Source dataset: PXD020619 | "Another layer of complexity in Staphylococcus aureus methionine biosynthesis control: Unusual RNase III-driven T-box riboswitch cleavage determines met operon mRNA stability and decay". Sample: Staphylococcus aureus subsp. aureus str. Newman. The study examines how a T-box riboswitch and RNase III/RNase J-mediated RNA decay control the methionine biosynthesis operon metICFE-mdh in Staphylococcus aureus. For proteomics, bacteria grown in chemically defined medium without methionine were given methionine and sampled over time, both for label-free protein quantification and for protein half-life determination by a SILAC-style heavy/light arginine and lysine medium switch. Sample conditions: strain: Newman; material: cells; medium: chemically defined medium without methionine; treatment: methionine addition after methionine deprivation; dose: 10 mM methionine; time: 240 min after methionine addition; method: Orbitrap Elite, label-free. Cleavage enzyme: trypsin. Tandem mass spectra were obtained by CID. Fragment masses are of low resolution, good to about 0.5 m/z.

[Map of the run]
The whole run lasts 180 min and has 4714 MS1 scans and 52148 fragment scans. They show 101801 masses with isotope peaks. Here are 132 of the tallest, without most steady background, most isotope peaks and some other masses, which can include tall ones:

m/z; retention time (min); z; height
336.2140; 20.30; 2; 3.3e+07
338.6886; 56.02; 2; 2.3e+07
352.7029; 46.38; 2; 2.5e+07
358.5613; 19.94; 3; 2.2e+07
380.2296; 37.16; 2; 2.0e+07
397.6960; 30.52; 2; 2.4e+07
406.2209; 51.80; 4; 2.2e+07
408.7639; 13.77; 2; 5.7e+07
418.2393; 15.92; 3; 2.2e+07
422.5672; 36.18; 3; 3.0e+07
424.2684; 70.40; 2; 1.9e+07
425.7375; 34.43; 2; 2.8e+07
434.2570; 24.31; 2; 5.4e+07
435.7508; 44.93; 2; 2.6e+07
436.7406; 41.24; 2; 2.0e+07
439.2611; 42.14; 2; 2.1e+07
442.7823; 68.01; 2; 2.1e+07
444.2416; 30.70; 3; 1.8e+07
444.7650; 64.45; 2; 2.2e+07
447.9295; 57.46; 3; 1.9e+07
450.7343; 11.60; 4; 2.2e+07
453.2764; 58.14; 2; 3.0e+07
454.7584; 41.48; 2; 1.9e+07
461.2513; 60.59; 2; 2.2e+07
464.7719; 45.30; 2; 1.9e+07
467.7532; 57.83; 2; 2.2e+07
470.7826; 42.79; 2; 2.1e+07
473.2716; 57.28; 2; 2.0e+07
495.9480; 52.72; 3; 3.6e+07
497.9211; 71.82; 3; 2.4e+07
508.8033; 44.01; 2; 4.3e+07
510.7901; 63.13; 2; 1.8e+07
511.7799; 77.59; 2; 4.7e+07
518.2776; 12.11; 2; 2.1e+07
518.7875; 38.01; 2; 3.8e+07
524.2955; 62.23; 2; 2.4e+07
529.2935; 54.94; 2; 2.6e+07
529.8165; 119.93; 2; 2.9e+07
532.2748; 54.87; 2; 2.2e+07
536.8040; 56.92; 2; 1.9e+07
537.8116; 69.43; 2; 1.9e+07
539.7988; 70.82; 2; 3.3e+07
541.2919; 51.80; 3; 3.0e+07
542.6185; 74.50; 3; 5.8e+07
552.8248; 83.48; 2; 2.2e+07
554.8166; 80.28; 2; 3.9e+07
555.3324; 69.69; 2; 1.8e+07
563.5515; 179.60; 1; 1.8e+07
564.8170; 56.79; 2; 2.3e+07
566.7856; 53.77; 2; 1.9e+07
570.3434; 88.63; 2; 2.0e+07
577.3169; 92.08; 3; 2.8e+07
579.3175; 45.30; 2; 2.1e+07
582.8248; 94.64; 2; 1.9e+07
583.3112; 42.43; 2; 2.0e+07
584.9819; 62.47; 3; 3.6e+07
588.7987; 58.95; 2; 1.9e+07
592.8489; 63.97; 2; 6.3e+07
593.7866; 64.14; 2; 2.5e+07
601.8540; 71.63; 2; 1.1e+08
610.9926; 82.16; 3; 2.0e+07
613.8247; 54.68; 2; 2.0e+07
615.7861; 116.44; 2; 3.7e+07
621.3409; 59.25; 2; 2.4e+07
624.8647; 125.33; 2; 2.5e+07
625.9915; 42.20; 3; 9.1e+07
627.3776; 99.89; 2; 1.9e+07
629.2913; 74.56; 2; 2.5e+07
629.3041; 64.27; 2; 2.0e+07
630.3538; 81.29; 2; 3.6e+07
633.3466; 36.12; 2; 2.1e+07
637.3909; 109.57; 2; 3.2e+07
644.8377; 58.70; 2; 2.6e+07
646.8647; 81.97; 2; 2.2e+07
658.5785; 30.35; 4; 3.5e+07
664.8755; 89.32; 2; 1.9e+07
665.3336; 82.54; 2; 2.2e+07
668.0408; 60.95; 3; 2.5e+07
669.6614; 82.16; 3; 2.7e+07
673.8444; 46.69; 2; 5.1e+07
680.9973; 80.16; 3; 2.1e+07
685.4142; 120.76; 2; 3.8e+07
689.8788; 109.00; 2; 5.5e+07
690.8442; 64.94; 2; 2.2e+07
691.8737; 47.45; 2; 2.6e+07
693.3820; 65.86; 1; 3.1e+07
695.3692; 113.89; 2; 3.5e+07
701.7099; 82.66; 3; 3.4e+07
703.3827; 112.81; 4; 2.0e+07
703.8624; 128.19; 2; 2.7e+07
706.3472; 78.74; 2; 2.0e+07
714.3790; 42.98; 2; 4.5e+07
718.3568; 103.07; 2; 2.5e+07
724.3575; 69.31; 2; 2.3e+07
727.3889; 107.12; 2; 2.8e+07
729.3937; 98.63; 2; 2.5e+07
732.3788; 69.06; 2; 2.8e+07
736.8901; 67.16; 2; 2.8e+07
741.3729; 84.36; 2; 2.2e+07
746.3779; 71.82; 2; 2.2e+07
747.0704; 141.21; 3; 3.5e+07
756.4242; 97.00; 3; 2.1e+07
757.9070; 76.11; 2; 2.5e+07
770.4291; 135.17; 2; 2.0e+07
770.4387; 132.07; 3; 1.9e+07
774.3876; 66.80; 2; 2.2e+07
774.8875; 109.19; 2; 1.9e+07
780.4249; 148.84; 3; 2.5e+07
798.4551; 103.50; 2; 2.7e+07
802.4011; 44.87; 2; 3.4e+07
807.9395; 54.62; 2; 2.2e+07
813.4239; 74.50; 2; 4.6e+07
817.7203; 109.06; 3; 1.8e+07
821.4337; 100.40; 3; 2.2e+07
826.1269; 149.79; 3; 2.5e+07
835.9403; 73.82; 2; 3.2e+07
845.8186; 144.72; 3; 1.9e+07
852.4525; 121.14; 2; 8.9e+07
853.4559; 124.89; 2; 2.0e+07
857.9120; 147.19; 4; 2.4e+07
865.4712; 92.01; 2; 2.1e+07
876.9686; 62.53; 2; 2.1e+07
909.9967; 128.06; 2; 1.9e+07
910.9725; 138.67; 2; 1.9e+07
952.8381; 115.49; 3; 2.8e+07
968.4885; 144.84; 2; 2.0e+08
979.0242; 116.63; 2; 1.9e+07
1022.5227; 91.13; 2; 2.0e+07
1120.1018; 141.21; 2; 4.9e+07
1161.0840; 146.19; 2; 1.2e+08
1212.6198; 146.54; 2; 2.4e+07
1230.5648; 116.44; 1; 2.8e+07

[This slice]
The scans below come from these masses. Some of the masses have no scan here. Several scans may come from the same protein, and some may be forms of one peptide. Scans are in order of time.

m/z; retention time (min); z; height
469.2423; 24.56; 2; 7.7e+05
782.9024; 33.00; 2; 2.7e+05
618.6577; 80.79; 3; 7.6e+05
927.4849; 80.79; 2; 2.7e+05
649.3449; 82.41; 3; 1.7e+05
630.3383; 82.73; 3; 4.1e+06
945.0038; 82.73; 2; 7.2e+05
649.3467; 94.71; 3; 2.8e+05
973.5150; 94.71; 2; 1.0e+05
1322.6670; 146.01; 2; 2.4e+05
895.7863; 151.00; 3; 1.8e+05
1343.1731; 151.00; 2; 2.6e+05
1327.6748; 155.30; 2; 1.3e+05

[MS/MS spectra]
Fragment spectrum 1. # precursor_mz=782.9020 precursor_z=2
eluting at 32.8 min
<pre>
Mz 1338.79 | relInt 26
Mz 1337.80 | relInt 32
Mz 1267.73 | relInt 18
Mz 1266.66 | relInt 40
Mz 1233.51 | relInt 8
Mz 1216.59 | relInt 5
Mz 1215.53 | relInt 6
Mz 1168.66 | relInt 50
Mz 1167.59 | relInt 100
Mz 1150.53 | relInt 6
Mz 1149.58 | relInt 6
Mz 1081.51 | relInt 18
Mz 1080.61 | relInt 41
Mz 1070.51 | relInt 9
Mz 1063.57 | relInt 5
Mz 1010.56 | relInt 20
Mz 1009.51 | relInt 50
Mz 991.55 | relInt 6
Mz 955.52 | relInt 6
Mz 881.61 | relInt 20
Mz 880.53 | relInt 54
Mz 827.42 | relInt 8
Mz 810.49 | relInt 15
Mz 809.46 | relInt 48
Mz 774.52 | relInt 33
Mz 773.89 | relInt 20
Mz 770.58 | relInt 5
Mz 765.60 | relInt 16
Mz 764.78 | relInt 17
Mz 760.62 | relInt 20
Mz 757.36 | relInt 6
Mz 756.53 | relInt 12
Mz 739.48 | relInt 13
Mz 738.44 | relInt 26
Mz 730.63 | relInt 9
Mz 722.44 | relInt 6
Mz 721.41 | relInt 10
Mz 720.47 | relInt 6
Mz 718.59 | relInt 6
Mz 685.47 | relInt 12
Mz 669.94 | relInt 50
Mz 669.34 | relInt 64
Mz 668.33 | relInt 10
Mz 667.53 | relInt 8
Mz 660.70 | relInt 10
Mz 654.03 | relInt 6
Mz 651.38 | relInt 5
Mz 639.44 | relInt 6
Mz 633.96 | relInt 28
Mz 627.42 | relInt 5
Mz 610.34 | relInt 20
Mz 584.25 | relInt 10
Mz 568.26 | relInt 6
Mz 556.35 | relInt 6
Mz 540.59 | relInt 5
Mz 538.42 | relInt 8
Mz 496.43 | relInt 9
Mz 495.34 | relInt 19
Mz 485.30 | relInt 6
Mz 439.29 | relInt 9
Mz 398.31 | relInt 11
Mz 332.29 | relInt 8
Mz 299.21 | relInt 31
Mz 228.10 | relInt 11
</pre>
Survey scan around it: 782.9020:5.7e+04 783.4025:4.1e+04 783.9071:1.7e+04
Peak annotations: 228.10 is b2, 299.21 is b3, 332.29 is y2, 398.31 is b4, 485.30 is b5, 495.34 is y3, 538.42 is b6-H2O, 556.35 is b6, 584.25 is y10^2+, 610.34 is y4, 633.96 is y11^2+, 668.33 is b7-NH3, 669.34 is y12^2+, 685.47 is b7, 720.47 is y5-H2O, 721.41 is y5-NH3, 722.44 is y5-NH3 M+1, 738.44 is y5, 739.48 is y5 M+1, 756.53 is b8, 757.36 is b8 M+1, 773.89 is p-H2O^2+, 809.46 is y6, 810.49 is y6 M+1, 827.42 is b9, 880.53 is y7, 881.61 is y7 M+1, 955.52 is b10, 991.55 is y8-H2O, 1009.51 is y8, 1010.56 is y8 M+1, 1063.57 is y9-NH3, 1070.51 is b11, 1080.61 is y9, 1081.51 is y9 M+1, 1149.58 is y10-H2O, 1150.53 is y10-NH3, 1167.59 is y10, 1168.66 is y10 M+1, 1215.53 is b12-H2O, 1233.51 is b12, 1266.66 is y11, 1267.73 is y11 M+1, 1337.80 is y12, 1338.79 is y12 M+1
Candidate: NIAVSAEAAQDYK[Carbamidomethyl]K
Confidence: 0.70
Other candidates: NIAVSAEAAQDYKK[Carbamidomethyl] 0.05; anything else 0.25
From: Pyruvate kinase (pyk, Q99TG5), if the peptide is right

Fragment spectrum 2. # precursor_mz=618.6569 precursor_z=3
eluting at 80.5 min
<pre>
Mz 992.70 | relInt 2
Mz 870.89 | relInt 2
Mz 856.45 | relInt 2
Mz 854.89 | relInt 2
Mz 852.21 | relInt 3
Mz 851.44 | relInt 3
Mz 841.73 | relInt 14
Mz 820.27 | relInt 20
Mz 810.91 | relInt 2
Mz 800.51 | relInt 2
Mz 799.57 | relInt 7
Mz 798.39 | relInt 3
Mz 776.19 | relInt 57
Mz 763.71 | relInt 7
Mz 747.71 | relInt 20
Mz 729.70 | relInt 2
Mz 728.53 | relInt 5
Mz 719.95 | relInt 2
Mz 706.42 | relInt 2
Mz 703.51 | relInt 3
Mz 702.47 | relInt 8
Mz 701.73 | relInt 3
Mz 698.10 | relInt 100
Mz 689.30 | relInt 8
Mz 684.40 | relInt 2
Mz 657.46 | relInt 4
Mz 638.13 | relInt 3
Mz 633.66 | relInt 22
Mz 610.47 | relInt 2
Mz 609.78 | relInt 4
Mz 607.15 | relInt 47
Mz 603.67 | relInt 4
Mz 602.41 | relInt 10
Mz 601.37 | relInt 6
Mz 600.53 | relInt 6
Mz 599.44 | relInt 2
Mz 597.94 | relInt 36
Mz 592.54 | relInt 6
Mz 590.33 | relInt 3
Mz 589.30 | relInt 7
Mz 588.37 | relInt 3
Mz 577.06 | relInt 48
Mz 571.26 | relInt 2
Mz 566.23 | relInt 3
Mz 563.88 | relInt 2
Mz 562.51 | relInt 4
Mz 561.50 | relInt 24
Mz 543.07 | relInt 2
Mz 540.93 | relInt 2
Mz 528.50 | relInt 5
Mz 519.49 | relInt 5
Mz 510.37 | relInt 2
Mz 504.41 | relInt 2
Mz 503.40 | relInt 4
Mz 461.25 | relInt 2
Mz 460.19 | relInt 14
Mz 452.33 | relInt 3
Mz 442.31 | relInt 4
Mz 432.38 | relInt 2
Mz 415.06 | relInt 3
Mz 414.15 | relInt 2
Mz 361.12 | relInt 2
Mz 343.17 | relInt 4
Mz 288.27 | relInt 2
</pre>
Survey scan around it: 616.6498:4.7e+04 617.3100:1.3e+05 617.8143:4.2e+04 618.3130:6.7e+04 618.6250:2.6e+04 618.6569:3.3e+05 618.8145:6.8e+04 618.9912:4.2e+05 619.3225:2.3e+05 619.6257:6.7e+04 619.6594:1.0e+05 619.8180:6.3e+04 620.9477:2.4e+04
Peak annotations: 361.12 is b4, 460.19 is b5, 461.25 is b5 M+1, 528.50 is y9^2+, 561.50 is y15^3+, 571.26 is b6-H2O, 577.06 is y10^2+, 589.30 is b6, 590.33 is b6 M+1, 602.41 is y5, 633.66 is y11^2+, 689.30 is y12-H2O^2+ or y12-NH3^2+, 698.10 is y12^2+, 702.47 is b7, 703.51 is b7 M+1, 747.71 is y13^2+, 776.19 is y14^2+, 799.57 is b8, 800.51 is b8 M+1, 841.73 is y15^2+
Candidate: GDMGVEIPPEKVPMVQK
Confidence: 0.99
From: Pyruvate kinase (pyk, Q99TG5)

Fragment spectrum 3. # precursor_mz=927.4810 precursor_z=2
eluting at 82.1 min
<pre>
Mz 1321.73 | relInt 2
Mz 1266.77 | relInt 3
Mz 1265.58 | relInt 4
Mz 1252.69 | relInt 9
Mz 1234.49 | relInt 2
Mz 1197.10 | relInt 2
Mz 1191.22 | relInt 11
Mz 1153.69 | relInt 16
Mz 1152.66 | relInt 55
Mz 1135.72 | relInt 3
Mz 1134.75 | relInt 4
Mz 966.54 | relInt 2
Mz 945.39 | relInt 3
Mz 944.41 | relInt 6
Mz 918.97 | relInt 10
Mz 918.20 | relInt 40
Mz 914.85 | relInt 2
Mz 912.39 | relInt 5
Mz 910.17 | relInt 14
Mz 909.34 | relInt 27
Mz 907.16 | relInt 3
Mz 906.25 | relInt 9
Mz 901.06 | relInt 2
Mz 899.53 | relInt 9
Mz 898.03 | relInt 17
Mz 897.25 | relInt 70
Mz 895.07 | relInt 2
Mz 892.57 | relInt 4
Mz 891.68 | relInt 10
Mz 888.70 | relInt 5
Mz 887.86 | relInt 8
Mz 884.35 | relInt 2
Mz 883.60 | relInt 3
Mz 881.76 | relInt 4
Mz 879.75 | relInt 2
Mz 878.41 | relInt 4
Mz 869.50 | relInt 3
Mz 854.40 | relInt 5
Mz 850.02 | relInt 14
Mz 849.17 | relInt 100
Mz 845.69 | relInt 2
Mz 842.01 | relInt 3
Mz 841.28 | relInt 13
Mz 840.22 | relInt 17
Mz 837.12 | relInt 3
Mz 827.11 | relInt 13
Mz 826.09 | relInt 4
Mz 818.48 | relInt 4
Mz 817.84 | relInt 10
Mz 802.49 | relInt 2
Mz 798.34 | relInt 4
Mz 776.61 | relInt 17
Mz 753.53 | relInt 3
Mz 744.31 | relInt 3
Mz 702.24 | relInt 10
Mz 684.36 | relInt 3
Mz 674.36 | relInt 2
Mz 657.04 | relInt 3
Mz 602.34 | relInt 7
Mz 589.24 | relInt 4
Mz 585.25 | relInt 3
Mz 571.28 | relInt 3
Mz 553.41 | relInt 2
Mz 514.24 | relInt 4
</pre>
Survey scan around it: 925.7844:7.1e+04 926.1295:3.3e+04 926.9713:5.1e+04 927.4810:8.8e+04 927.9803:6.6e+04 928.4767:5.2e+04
Same neutral mass as scan 2, in a different charge state, but 2 min later. Recurring here: scan 2's b6, b7 and y5.
Peak annotations: 571.28 is b6-H2O, 585.25 is y5-NH3, 589.24 is b6, 602.34 is y5, 674.36 is a7, 702.24 is b7, 878.41 is b9-H2O, 918.20 is p-H2O^2+, 1134.75 is y10-H2O, 1152.66 is y10, 1252.69 is b12, 1321.73 is a13
Candidate: GDMGVEIPPEKVPMVQK
Confidence: 0.90
From: Pyruvate kinase (pyk, Q99TG5)

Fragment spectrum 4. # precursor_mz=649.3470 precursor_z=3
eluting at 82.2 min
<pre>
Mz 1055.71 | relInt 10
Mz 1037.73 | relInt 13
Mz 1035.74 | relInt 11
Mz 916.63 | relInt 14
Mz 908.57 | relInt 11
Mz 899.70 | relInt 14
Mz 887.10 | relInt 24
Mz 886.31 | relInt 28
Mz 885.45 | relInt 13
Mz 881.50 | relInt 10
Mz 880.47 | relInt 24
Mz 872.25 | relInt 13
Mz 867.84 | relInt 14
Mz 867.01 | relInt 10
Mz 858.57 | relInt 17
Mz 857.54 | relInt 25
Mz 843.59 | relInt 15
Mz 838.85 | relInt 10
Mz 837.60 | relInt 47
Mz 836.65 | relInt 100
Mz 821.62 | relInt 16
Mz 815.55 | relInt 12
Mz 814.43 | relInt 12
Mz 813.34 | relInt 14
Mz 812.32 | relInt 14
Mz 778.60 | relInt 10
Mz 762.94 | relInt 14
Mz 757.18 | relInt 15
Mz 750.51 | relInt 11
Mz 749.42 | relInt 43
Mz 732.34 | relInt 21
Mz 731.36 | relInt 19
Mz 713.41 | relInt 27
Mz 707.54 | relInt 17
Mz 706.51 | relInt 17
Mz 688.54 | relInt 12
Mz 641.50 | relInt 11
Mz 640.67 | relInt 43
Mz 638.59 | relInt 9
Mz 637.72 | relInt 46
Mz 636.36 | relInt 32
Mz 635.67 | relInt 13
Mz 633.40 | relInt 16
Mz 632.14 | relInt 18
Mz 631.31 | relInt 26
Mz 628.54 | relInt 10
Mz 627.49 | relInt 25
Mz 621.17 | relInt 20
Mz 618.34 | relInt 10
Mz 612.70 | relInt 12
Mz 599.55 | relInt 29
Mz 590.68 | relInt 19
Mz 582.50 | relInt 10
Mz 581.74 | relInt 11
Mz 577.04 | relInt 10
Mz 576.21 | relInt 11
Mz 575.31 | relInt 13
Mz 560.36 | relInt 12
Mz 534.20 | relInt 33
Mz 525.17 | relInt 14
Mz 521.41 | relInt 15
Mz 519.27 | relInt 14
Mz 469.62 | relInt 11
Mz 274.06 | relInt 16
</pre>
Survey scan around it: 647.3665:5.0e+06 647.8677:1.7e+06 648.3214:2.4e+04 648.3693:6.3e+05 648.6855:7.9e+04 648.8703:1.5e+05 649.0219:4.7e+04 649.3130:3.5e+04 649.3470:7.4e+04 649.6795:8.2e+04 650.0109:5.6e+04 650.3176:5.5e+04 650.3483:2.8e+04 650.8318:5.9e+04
Peak annotations: 521.41 is y4, 534.20 is b10^2+, 599.55 is b11^2+, 618.34 is y5-H2O, 636.36 is y5, 713.41 is b13^2+, 749.42 is y6, 750.51 is y6 M+1, 757.18 is b14^2+, 880.47 is y7, 881.50 is y7 M+1
Candidate: [Carbamidomethyl]-LGKPVITATQMLDSMQR
Confidence: 0.55
Other candidates: LGK[Carbamidomethyl]PVITATQMLDSMQR 0.15; anything else 0.30
From: Pyruvate kinase (pyk, Q99TG5), if the peptide is right

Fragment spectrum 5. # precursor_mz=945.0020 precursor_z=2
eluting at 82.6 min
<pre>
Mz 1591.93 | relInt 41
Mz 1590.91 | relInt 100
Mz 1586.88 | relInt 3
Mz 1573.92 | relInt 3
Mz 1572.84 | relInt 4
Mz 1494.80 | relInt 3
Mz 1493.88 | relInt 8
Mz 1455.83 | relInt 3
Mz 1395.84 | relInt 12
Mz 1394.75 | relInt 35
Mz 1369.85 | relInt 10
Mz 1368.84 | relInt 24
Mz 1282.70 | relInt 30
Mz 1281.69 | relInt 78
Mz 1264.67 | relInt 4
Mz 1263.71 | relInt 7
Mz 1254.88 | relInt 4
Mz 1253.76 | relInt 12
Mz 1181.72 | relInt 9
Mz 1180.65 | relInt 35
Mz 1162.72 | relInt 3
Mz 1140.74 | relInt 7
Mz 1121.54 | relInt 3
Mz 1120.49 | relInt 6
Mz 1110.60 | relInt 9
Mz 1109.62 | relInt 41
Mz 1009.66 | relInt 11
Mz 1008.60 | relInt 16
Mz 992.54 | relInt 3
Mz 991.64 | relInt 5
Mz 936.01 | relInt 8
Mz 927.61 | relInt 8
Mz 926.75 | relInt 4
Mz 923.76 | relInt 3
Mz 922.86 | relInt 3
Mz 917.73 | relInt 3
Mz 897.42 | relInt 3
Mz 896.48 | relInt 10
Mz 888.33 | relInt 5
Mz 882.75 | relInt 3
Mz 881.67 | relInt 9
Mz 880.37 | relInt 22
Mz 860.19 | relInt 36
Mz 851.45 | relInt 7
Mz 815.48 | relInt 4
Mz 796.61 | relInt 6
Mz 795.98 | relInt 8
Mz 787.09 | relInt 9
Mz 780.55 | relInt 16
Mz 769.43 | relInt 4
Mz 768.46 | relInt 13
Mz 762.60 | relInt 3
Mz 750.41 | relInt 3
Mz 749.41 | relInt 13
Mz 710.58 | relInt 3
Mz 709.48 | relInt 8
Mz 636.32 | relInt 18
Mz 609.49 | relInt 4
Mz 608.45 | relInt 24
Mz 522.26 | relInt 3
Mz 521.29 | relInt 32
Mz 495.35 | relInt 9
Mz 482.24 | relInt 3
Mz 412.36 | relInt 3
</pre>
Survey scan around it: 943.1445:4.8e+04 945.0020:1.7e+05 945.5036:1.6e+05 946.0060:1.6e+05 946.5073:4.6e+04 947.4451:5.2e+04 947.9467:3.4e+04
Peak annotations: 495.35 is b5, 521.29 is y4, 522.26 is y4 M+1, 608.45 is b6, 609.49 is b6 M+1, 636.32 is y5, 709.48 is b7, 710.58 is b7 M+1, 749.41 is y6, 750.41 is y6 M+1, 762.60 is b8-H2O, 780.55 is b8, 787.09 is y14-H2O^2+, 795.98 is y14^2+, 860.19 is y15^2+, 880.37 is y7, 881.67 is b9, 882.75 is b9 M+1, 936.01 is p-H2O^2+, 991.64 is b10-H2O, 1008.60 is y8, 1009.66 is b10, 1109.62 is y9, 1110.60 is y9 M+1, 1140.74 is b11, 1162.72 is y10-H2O, 1180.65 is y10, 1181.72 is y10 M+1, 1253.76 is b12, 1254.88 is b12 M+1, 1263.71 is y11-H2O, 1281.69 is y11, 1282.70 is y11 M+1, 1368.84 is b13, 1369.85 is b13 M+1, 1394.75 is y12, 1395.84 is y12 M+1, 1455.83 is b14, 1493.88 is y13, 1494.80 is y13 M+1, 1572.84 is y14-H2O, 1586.88 is b15, 1590.91 is y14, 1591.93 is y14 M+1
Candidate: LGKPVITATQMLDSMQR
Confidence: 0.99
From: Pyruvate kinase (pyk, Q99TG5)

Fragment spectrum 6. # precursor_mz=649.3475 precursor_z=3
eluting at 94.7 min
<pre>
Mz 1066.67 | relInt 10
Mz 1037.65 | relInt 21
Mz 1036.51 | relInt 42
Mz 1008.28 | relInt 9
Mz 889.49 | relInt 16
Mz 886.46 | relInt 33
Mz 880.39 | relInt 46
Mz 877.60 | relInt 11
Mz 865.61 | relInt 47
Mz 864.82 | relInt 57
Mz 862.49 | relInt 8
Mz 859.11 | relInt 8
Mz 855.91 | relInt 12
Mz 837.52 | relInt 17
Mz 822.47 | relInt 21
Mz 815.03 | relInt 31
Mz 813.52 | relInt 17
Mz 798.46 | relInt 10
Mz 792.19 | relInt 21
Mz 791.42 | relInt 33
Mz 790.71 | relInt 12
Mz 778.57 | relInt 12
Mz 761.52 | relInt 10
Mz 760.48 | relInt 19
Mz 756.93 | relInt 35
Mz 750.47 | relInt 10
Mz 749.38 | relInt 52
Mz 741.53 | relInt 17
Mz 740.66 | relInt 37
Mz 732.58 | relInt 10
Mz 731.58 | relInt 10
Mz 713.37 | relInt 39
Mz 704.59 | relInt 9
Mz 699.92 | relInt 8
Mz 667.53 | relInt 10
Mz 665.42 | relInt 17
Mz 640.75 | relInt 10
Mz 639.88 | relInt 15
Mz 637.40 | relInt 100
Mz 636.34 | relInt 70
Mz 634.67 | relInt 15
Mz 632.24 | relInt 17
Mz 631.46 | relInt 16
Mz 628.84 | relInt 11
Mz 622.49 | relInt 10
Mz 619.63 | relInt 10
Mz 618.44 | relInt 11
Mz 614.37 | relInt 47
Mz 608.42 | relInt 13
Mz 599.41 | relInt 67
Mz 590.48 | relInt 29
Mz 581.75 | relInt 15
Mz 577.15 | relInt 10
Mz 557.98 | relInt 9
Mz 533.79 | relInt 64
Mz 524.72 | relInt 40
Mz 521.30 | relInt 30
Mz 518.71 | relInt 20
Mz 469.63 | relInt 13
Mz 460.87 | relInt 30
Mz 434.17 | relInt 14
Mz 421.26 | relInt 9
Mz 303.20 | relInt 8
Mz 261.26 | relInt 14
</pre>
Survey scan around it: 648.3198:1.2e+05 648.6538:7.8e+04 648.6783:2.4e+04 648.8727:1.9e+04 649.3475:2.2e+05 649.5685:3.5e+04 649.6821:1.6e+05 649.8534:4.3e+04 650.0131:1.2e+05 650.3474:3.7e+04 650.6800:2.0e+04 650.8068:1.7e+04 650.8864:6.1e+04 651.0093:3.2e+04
Peak annotations: 261.26 is y4^2+, 303.20 is y2, 434.17 is y3, 460.87 is b9-H2O^2+, 521.30 is y4, 533.79 is b10^2+, 599.41 is b11^2+, 636.34 is y5, 665.42 is b6, 704.59 is b13-H2O^2+, 713.37 is b13^2+, 749.38 is y6, 750.47 is y6 M+1, 756.93 is b14^2+, 822.47 is b15^2+, 837.52 is b8, 862.49 is y7-H2O, 877.60 is b16-H2O^2+, 880.39 is y7, 886.46 is b16^2+, 1066.67 is b10
Candidate: [Carbamidomethyl]-LGKPVITATQMLDSMQR
Confidence: 0.50
Other candidates: LGK[Carbamidomethyl]PVITATQMLDSMQR 0.15; anything else 0.35
From: Pyruvate kinase (pyk, Q99TG5), if the peptide is right

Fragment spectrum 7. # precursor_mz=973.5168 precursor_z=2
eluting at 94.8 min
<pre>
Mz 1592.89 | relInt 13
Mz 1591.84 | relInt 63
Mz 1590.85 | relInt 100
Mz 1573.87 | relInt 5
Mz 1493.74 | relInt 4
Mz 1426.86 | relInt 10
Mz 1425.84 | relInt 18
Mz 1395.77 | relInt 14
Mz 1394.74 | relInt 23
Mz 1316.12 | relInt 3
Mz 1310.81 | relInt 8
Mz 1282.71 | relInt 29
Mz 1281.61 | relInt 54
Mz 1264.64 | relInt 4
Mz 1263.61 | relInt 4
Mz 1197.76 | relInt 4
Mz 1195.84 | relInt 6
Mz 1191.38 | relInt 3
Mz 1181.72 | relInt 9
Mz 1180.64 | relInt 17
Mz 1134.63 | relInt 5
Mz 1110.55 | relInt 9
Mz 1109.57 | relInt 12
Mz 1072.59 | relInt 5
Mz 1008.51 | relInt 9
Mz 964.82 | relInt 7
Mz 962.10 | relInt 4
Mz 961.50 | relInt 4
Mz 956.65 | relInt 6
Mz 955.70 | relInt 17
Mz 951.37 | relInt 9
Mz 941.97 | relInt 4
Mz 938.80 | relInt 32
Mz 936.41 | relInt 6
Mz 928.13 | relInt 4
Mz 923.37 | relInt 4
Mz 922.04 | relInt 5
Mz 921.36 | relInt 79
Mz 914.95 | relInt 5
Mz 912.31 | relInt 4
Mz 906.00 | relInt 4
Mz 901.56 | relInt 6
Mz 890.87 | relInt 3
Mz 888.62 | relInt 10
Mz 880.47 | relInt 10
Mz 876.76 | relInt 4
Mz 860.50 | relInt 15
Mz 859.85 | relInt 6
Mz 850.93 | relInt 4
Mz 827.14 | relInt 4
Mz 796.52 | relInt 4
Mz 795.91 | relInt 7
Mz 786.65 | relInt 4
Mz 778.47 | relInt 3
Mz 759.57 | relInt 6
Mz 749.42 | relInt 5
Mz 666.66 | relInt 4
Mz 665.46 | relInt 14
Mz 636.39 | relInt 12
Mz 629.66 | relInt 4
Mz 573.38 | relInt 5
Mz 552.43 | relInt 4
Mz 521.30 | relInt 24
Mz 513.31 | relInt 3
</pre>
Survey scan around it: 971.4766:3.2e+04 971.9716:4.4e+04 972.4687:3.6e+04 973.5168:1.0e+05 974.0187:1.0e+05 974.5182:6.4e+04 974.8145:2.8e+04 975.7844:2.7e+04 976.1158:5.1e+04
Against scan 5, the neutral mass is about 57.03 Da heavier. Recurring here: scan 5's y7, y8, y9, y10, y11, y12, y13 and y14. Shifted by that mass: that scan's b5 to 552.43, b6 to 665.46, b9 to 938.80, b11 to 1197.76, b12 to 1310.81.
Peak annotations: 521.30 is y4, 552.43 is b5, 636.39 is y5, 665.46 is b6, 666.66 is b6 M+1, 880.47 is y7, 888.62 is y16^2+, 938.80 is b9, 1008.51 is y8, 1109.57 is y9, 1110.55 is y9 M+1, 1180.64 is y10, 1181.72 is y10 M+1, 1197.76 is b11, 1263.61 is y11-H2O, 1264.64 is y11-NH3, 1281.61 is y11, 1282.71 is y11 M+1, 1310.81 is b12, 1394.74 is y12, 1395.77 is y12 M+1, 1425.84 is b13, 1426.86 is b13 M+1, 1493.74 is y13, 1573.87 is y14-NH3, 1590.85 is y14, 1591.84 is y14 M+1
Candidate: [Carbamidomethyl]-LGKPVITATQMLDSMQR
Confidence: 0.85
Other candidates: anything else 0.15
From: Pyruvate kinase (pyk, Q99TG5)

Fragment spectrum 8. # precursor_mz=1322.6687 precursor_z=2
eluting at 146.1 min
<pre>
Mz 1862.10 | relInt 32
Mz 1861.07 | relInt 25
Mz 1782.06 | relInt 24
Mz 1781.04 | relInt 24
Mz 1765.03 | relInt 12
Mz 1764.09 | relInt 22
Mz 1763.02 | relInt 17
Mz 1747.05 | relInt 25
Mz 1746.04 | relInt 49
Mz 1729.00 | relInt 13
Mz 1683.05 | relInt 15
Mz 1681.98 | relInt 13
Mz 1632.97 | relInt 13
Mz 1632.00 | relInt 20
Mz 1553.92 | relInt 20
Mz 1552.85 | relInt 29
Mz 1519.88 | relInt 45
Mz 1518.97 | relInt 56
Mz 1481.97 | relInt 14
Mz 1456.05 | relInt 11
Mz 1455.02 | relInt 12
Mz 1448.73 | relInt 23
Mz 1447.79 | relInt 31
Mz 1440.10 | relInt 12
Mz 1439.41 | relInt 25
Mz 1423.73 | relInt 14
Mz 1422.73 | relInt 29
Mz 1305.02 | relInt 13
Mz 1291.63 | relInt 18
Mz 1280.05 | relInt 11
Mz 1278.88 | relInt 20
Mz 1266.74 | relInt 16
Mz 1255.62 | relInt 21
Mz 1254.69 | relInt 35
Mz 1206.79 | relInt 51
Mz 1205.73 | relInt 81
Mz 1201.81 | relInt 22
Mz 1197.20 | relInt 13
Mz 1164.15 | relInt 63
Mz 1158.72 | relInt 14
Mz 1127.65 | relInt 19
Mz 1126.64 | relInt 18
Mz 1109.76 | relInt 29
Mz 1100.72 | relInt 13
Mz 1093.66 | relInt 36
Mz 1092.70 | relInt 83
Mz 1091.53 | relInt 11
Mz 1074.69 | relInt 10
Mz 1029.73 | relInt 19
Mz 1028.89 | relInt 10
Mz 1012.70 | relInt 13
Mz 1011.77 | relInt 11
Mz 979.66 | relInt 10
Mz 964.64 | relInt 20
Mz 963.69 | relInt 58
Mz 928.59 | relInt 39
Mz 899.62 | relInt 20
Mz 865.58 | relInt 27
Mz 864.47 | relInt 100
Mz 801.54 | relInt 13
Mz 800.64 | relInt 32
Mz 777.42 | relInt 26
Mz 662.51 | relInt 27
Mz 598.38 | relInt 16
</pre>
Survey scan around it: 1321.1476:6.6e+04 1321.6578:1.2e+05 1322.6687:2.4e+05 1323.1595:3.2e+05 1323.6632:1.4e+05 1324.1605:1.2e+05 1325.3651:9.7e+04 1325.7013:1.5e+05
Peak annotations: 662.51 is y6, 777.42 is y7, 864.47 is y8, 865.58 is y8 M+1, 899.62 is b8, 963.69 is y9, 964.64 is y9 M+1, 1074.69 is y10-H2O, 1092.70 is y10, 1093.66 is y10 M+1, 1109.76 is b10-NH3, 1126.64 is b10, 1201.81 is y22^2+, 1205.73 is y11, 1206.79 is y11 M+1, 1422.73 is b13-NH3, 1423.73 is b13-NH3 M+1, 1447.79 is y13, 1448.73 is y13 M+1, 1518.97 is y14, 1519.88 is y14 M+1, 1552.85 is b14, 1553.92 is b14 M+1, 1632.00 is y15, 1632.97 is y15 M+1, 1681.98 is b15, 1683.05 is b15 M+1, 1729.00 is y16-NH3, 1746.04 is y16, 1747.05 is y16 M+1, 1763.02 is b16-H2O, 1764.09 is b16-NH3, 1765.03 is b16-NH3 M+1, 1781.04 is b16, 1782.06 is b16 M+1, 1861.07 is y17, 1862.10 is y17 M+1
Candidate: IENQEGIDNIAEILEVSDGLM[Oxidation]VAR
Confidence: 0.90
From: Pyruvate kinase (pyk, Q99TG5)

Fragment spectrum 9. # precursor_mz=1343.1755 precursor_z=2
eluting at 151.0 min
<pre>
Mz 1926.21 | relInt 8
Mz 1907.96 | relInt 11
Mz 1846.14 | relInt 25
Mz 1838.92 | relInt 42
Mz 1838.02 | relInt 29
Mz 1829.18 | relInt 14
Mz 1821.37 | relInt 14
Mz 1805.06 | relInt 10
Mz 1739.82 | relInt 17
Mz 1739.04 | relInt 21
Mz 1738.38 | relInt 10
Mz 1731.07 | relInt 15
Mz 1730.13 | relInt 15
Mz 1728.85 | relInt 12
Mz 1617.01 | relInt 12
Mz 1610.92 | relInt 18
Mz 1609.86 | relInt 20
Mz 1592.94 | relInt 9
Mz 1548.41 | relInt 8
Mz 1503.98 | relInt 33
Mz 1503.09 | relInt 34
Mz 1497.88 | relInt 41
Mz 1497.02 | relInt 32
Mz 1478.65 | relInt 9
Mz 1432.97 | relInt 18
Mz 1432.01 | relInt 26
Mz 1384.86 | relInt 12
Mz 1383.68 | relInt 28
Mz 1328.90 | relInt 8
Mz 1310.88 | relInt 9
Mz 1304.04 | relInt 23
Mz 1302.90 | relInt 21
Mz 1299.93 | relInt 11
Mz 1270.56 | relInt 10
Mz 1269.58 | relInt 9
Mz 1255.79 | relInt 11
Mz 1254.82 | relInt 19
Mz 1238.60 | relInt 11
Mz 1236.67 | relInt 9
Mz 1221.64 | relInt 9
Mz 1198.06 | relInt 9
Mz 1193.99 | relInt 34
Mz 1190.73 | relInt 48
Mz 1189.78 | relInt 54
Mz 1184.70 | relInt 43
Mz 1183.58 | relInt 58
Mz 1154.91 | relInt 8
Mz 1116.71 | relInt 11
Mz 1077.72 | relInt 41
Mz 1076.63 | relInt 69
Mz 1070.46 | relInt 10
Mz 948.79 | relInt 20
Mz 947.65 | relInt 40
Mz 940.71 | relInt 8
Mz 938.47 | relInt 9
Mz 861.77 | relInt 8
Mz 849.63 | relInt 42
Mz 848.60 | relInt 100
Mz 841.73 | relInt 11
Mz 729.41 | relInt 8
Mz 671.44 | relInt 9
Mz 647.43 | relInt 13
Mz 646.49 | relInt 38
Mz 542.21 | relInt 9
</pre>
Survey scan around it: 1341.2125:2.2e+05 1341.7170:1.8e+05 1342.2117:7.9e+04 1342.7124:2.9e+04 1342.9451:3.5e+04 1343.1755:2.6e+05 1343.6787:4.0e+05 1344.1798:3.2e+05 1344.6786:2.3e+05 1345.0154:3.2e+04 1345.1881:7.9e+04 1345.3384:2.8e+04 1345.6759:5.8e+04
Peak annotations: 542.21 is b4, 646.49 is y6, 647.43 is y6 M+1, 671.44 is b5, 841.73 is b7, 848.60 is y8, 849.63 is y8 M+1, 938.47 is b8-H2O, 947.65 is y9, 948.79 is y9 M+1, 1070.46 is b9, 1076.63 is y10, 1077.72 is y10 M+1, 1183.58 is b10, 1184.70 is b10 M+1, 1189.78 is y11, 1190.73 is y11 M+1, 1193.99 is y22^2+, 1236.67 is b11-H2O, 1254.82 is b11, 1255.79 is b11 M+1, 1302.90 is y12, 1383.68 is b12, 1384.86 is b12 M+1, 1432.01 is y13, 1432.97 is y13 M+1, 1497.02 is b13, 1503.09 is y14, 1503.98 is y14 M+1, 1592.94 is b14-NH3, 1609.86 is b14, 1610.92 is b14 M+1, 1730.13 is y16, 1731.07 is y16 M+1, 1739.04 is b15, 1838.02 is b16, 1907.96 is b17-NH3
Candidate: [Carbamidomethyl]-IENQEGIDNIAEILEVSDGLMVAR
Confidence: 0.70
Other candidates: anything else 0.30
From: Pyruvate kinase (pyk, Q99TG5), if the peptide is right

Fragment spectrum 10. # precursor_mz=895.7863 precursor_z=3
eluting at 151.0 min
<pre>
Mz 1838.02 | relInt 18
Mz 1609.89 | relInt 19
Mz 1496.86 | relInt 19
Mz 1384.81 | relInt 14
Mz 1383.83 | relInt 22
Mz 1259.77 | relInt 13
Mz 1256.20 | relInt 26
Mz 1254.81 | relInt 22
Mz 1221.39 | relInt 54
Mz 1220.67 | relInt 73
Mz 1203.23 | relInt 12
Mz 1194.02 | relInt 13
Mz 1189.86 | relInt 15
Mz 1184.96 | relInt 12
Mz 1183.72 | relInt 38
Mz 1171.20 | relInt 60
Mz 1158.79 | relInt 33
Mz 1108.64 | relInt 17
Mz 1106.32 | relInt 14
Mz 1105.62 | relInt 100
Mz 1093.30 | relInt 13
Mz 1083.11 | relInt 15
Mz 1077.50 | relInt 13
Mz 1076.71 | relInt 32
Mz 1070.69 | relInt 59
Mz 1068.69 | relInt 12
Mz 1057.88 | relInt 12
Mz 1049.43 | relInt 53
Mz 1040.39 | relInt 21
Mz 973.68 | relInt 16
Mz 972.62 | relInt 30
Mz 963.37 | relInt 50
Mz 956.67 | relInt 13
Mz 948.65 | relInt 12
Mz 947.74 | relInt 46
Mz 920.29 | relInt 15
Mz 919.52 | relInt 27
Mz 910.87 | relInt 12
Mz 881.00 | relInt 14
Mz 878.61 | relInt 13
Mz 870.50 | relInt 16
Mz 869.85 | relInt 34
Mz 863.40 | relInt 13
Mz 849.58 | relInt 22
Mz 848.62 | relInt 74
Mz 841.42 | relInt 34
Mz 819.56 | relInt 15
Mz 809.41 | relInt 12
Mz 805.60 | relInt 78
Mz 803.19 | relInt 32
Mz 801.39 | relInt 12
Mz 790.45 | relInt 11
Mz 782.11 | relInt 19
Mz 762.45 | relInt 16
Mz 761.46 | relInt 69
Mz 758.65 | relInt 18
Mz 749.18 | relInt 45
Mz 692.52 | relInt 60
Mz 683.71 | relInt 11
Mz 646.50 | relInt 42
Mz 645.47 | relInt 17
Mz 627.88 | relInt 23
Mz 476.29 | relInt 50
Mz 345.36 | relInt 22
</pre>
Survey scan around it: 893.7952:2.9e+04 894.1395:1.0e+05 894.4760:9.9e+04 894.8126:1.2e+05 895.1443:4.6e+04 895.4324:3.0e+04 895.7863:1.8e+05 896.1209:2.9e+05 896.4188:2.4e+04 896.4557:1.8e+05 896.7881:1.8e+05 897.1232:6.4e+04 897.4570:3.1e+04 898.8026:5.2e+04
Peak annotations: 345.36 is y3, 476.29 is y4, 646.50 is y6, 683.71 is b12-H2O^2+, 692.52 is b12^2+, 749.18 is b13^2+, 761.46 is y7, 762.45 is y7 M+1, 805.60 is b14^2+, 841.42 is b7, 848.62 is y8, 849.58 is y8 M+1, 869.85 is b15^2+, 910.87 is b16-H2O^2+, 919.52 is b16^2+, 947.74 is y9, 948.65 is y9 M+1, 956.67 is b8, 963.37 is b17^2+, 1040.39 is b19-H2O^2+, 1049.43 is b19^2+, 1070.69 is b9, 1076.71 is y10, 1105.62 is b20^2+, 1171.20 is b21^2+, 1183.72 is b10, 1189.86 is y11, 1194.02 is y22^2+, 1220.67 is b22^2+, 1254.81 is b11, 1256.20 is b23^2+, 1383.83 is b12, 1384.81 is b12 M+1, 1496.86 is b13, 1609.89 is b14, 1838.02 is b16
Candidate: [Carbamidomethyl]-IENQEGIDNIAEILEVSDGLMVAR
Confidence: 0.20
Other candidates: IE[Carbamidomethyl]NQEGIDNIAEILEVSDGLMVAR 0.15; IENQE[Carbamidomethyl]GIDNIAEILEVSDGLMVAR 0.15; anything else 0.50
From: Pyruvate kinase (pyk, Q99TG5), if the peptide is right

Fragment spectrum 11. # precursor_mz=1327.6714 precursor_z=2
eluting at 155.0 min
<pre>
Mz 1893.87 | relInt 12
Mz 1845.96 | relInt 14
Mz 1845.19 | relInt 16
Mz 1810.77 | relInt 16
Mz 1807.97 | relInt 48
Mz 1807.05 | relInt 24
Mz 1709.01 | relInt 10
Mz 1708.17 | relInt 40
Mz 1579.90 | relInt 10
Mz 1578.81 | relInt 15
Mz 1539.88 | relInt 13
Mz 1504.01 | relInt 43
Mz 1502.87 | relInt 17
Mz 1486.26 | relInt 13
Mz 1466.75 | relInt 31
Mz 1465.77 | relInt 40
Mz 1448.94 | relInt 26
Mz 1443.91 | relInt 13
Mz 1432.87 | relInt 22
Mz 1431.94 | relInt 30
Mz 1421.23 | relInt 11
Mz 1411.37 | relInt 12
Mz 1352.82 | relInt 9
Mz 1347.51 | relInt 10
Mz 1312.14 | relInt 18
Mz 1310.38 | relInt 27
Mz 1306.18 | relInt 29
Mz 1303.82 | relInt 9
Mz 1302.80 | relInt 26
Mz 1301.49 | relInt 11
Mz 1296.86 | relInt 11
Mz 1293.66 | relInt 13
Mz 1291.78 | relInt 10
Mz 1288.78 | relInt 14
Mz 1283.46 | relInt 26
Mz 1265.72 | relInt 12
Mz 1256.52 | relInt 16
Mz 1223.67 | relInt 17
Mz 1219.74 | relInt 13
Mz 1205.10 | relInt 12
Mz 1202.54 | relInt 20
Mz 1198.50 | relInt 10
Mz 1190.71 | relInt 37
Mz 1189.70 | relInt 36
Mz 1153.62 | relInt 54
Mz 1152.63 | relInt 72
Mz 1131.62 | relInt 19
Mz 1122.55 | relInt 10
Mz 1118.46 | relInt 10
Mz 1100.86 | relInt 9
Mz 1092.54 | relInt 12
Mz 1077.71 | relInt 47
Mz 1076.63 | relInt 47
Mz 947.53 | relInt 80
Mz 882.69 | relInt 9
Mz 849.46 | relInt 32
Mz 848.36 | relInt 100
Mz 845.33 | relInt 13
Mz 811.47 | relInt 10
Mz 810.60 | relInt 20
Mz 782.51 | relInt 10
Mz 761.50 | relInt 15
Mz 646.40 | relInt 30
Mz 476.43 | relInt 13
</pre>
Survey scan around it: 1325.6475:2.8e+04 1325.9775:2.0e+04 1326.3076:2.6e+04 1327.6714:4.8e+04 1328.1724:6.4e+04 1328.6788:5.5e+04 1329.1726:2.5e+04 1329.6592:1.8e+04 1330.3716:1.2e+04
Peak annotations: 476.43 is y4, 646.40 is y6, 761.50 is y7, 782.51 is a7, 810.60 is b7, 811.47 is b7 M+1, 848.36 is y8, 849.46 is y8 M+1, 947.53 is y9, 1076.63 is y10, 1152.63 is b10, 1153.62 is b10 M+1, 1189.70 is y11, 1223.67 is b11, 1302.80 is y12, 1303.82 is y12 M+1, 1352.82 is b12, 1431.94 is y13, 1432.87 is y13 M+1, 1465.77 is b13, 1466.75 is b13 M+1, 1502.87 is y14, 1578.81 is b14, 1579.90 is b14 M+1, 1807.05 is b16
Candidate: [Delta:H(2)C(2)]-IENQEGIDNIAEILEVSDGLMVAR
Confidence: 0.40
Other candidates: anything else 0.60
From: Pyruvate kinase (pyk, Q99TG5), if the peptide is right

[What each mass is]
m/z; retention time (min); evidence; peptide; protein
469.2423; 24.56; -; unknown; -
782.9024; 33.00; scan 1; NIAVSAEAAQDYK[Carbamidomethyl]K (uncertain); pyk, if the peptide is right
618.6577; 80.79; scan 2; GDMGVEIPPEKVPMVQK; pyk
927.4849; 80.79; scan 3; GDMGVEIPPEKVPMVQK; pyk
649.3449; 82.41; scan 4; [Carbamidomethyl]-LGKPVITATQMLDSMQR (uncertain); pyk, if the peptide is right
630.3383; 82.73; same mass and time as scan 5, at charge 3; LGKPVITATQMLDSMQR; pyk
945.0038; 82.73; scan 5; LGKPVITATQMLDSMQR; pyk
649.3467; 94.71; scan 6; [Carbamidomethyl]-LGKPVITATQMLDSMQR (only a guess); pyk, if the peptide is right
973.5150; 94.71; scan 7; [Carbamidomethyl]-LGKPVITATQMLDSMQR; pyk
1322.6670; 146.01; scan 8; IENQEGIDNIAEILEVSDGLM[Oxidation]VAR; pyk
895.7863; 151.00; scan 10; [Carbamidomethyl]-IENQEGIDNIAEILEVSDGLMVAR (only a guess); pyk, if the peptide is right
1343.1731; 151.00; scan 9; [Carbamidomethyl]-IENQEGIDNIAEILEVSDGLMVAR (uncertain); pyk, if the peptide is right
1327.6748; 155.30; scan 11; [Delta:H(2)C(2)]-IENQEGIDNIAEILEVSDGLMVAR (only a guess); pyk, if the peptide is right

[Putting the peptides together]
- Scans 2, 3, 5, 7 and 8: 3 peptides of Pyruvate kinase (pyk, Q99TG5). These scans cover residues 220-260 and 269-285 of its 585 residues. Scans 1, 4, 6, 9, 10 and 11 may belong here too.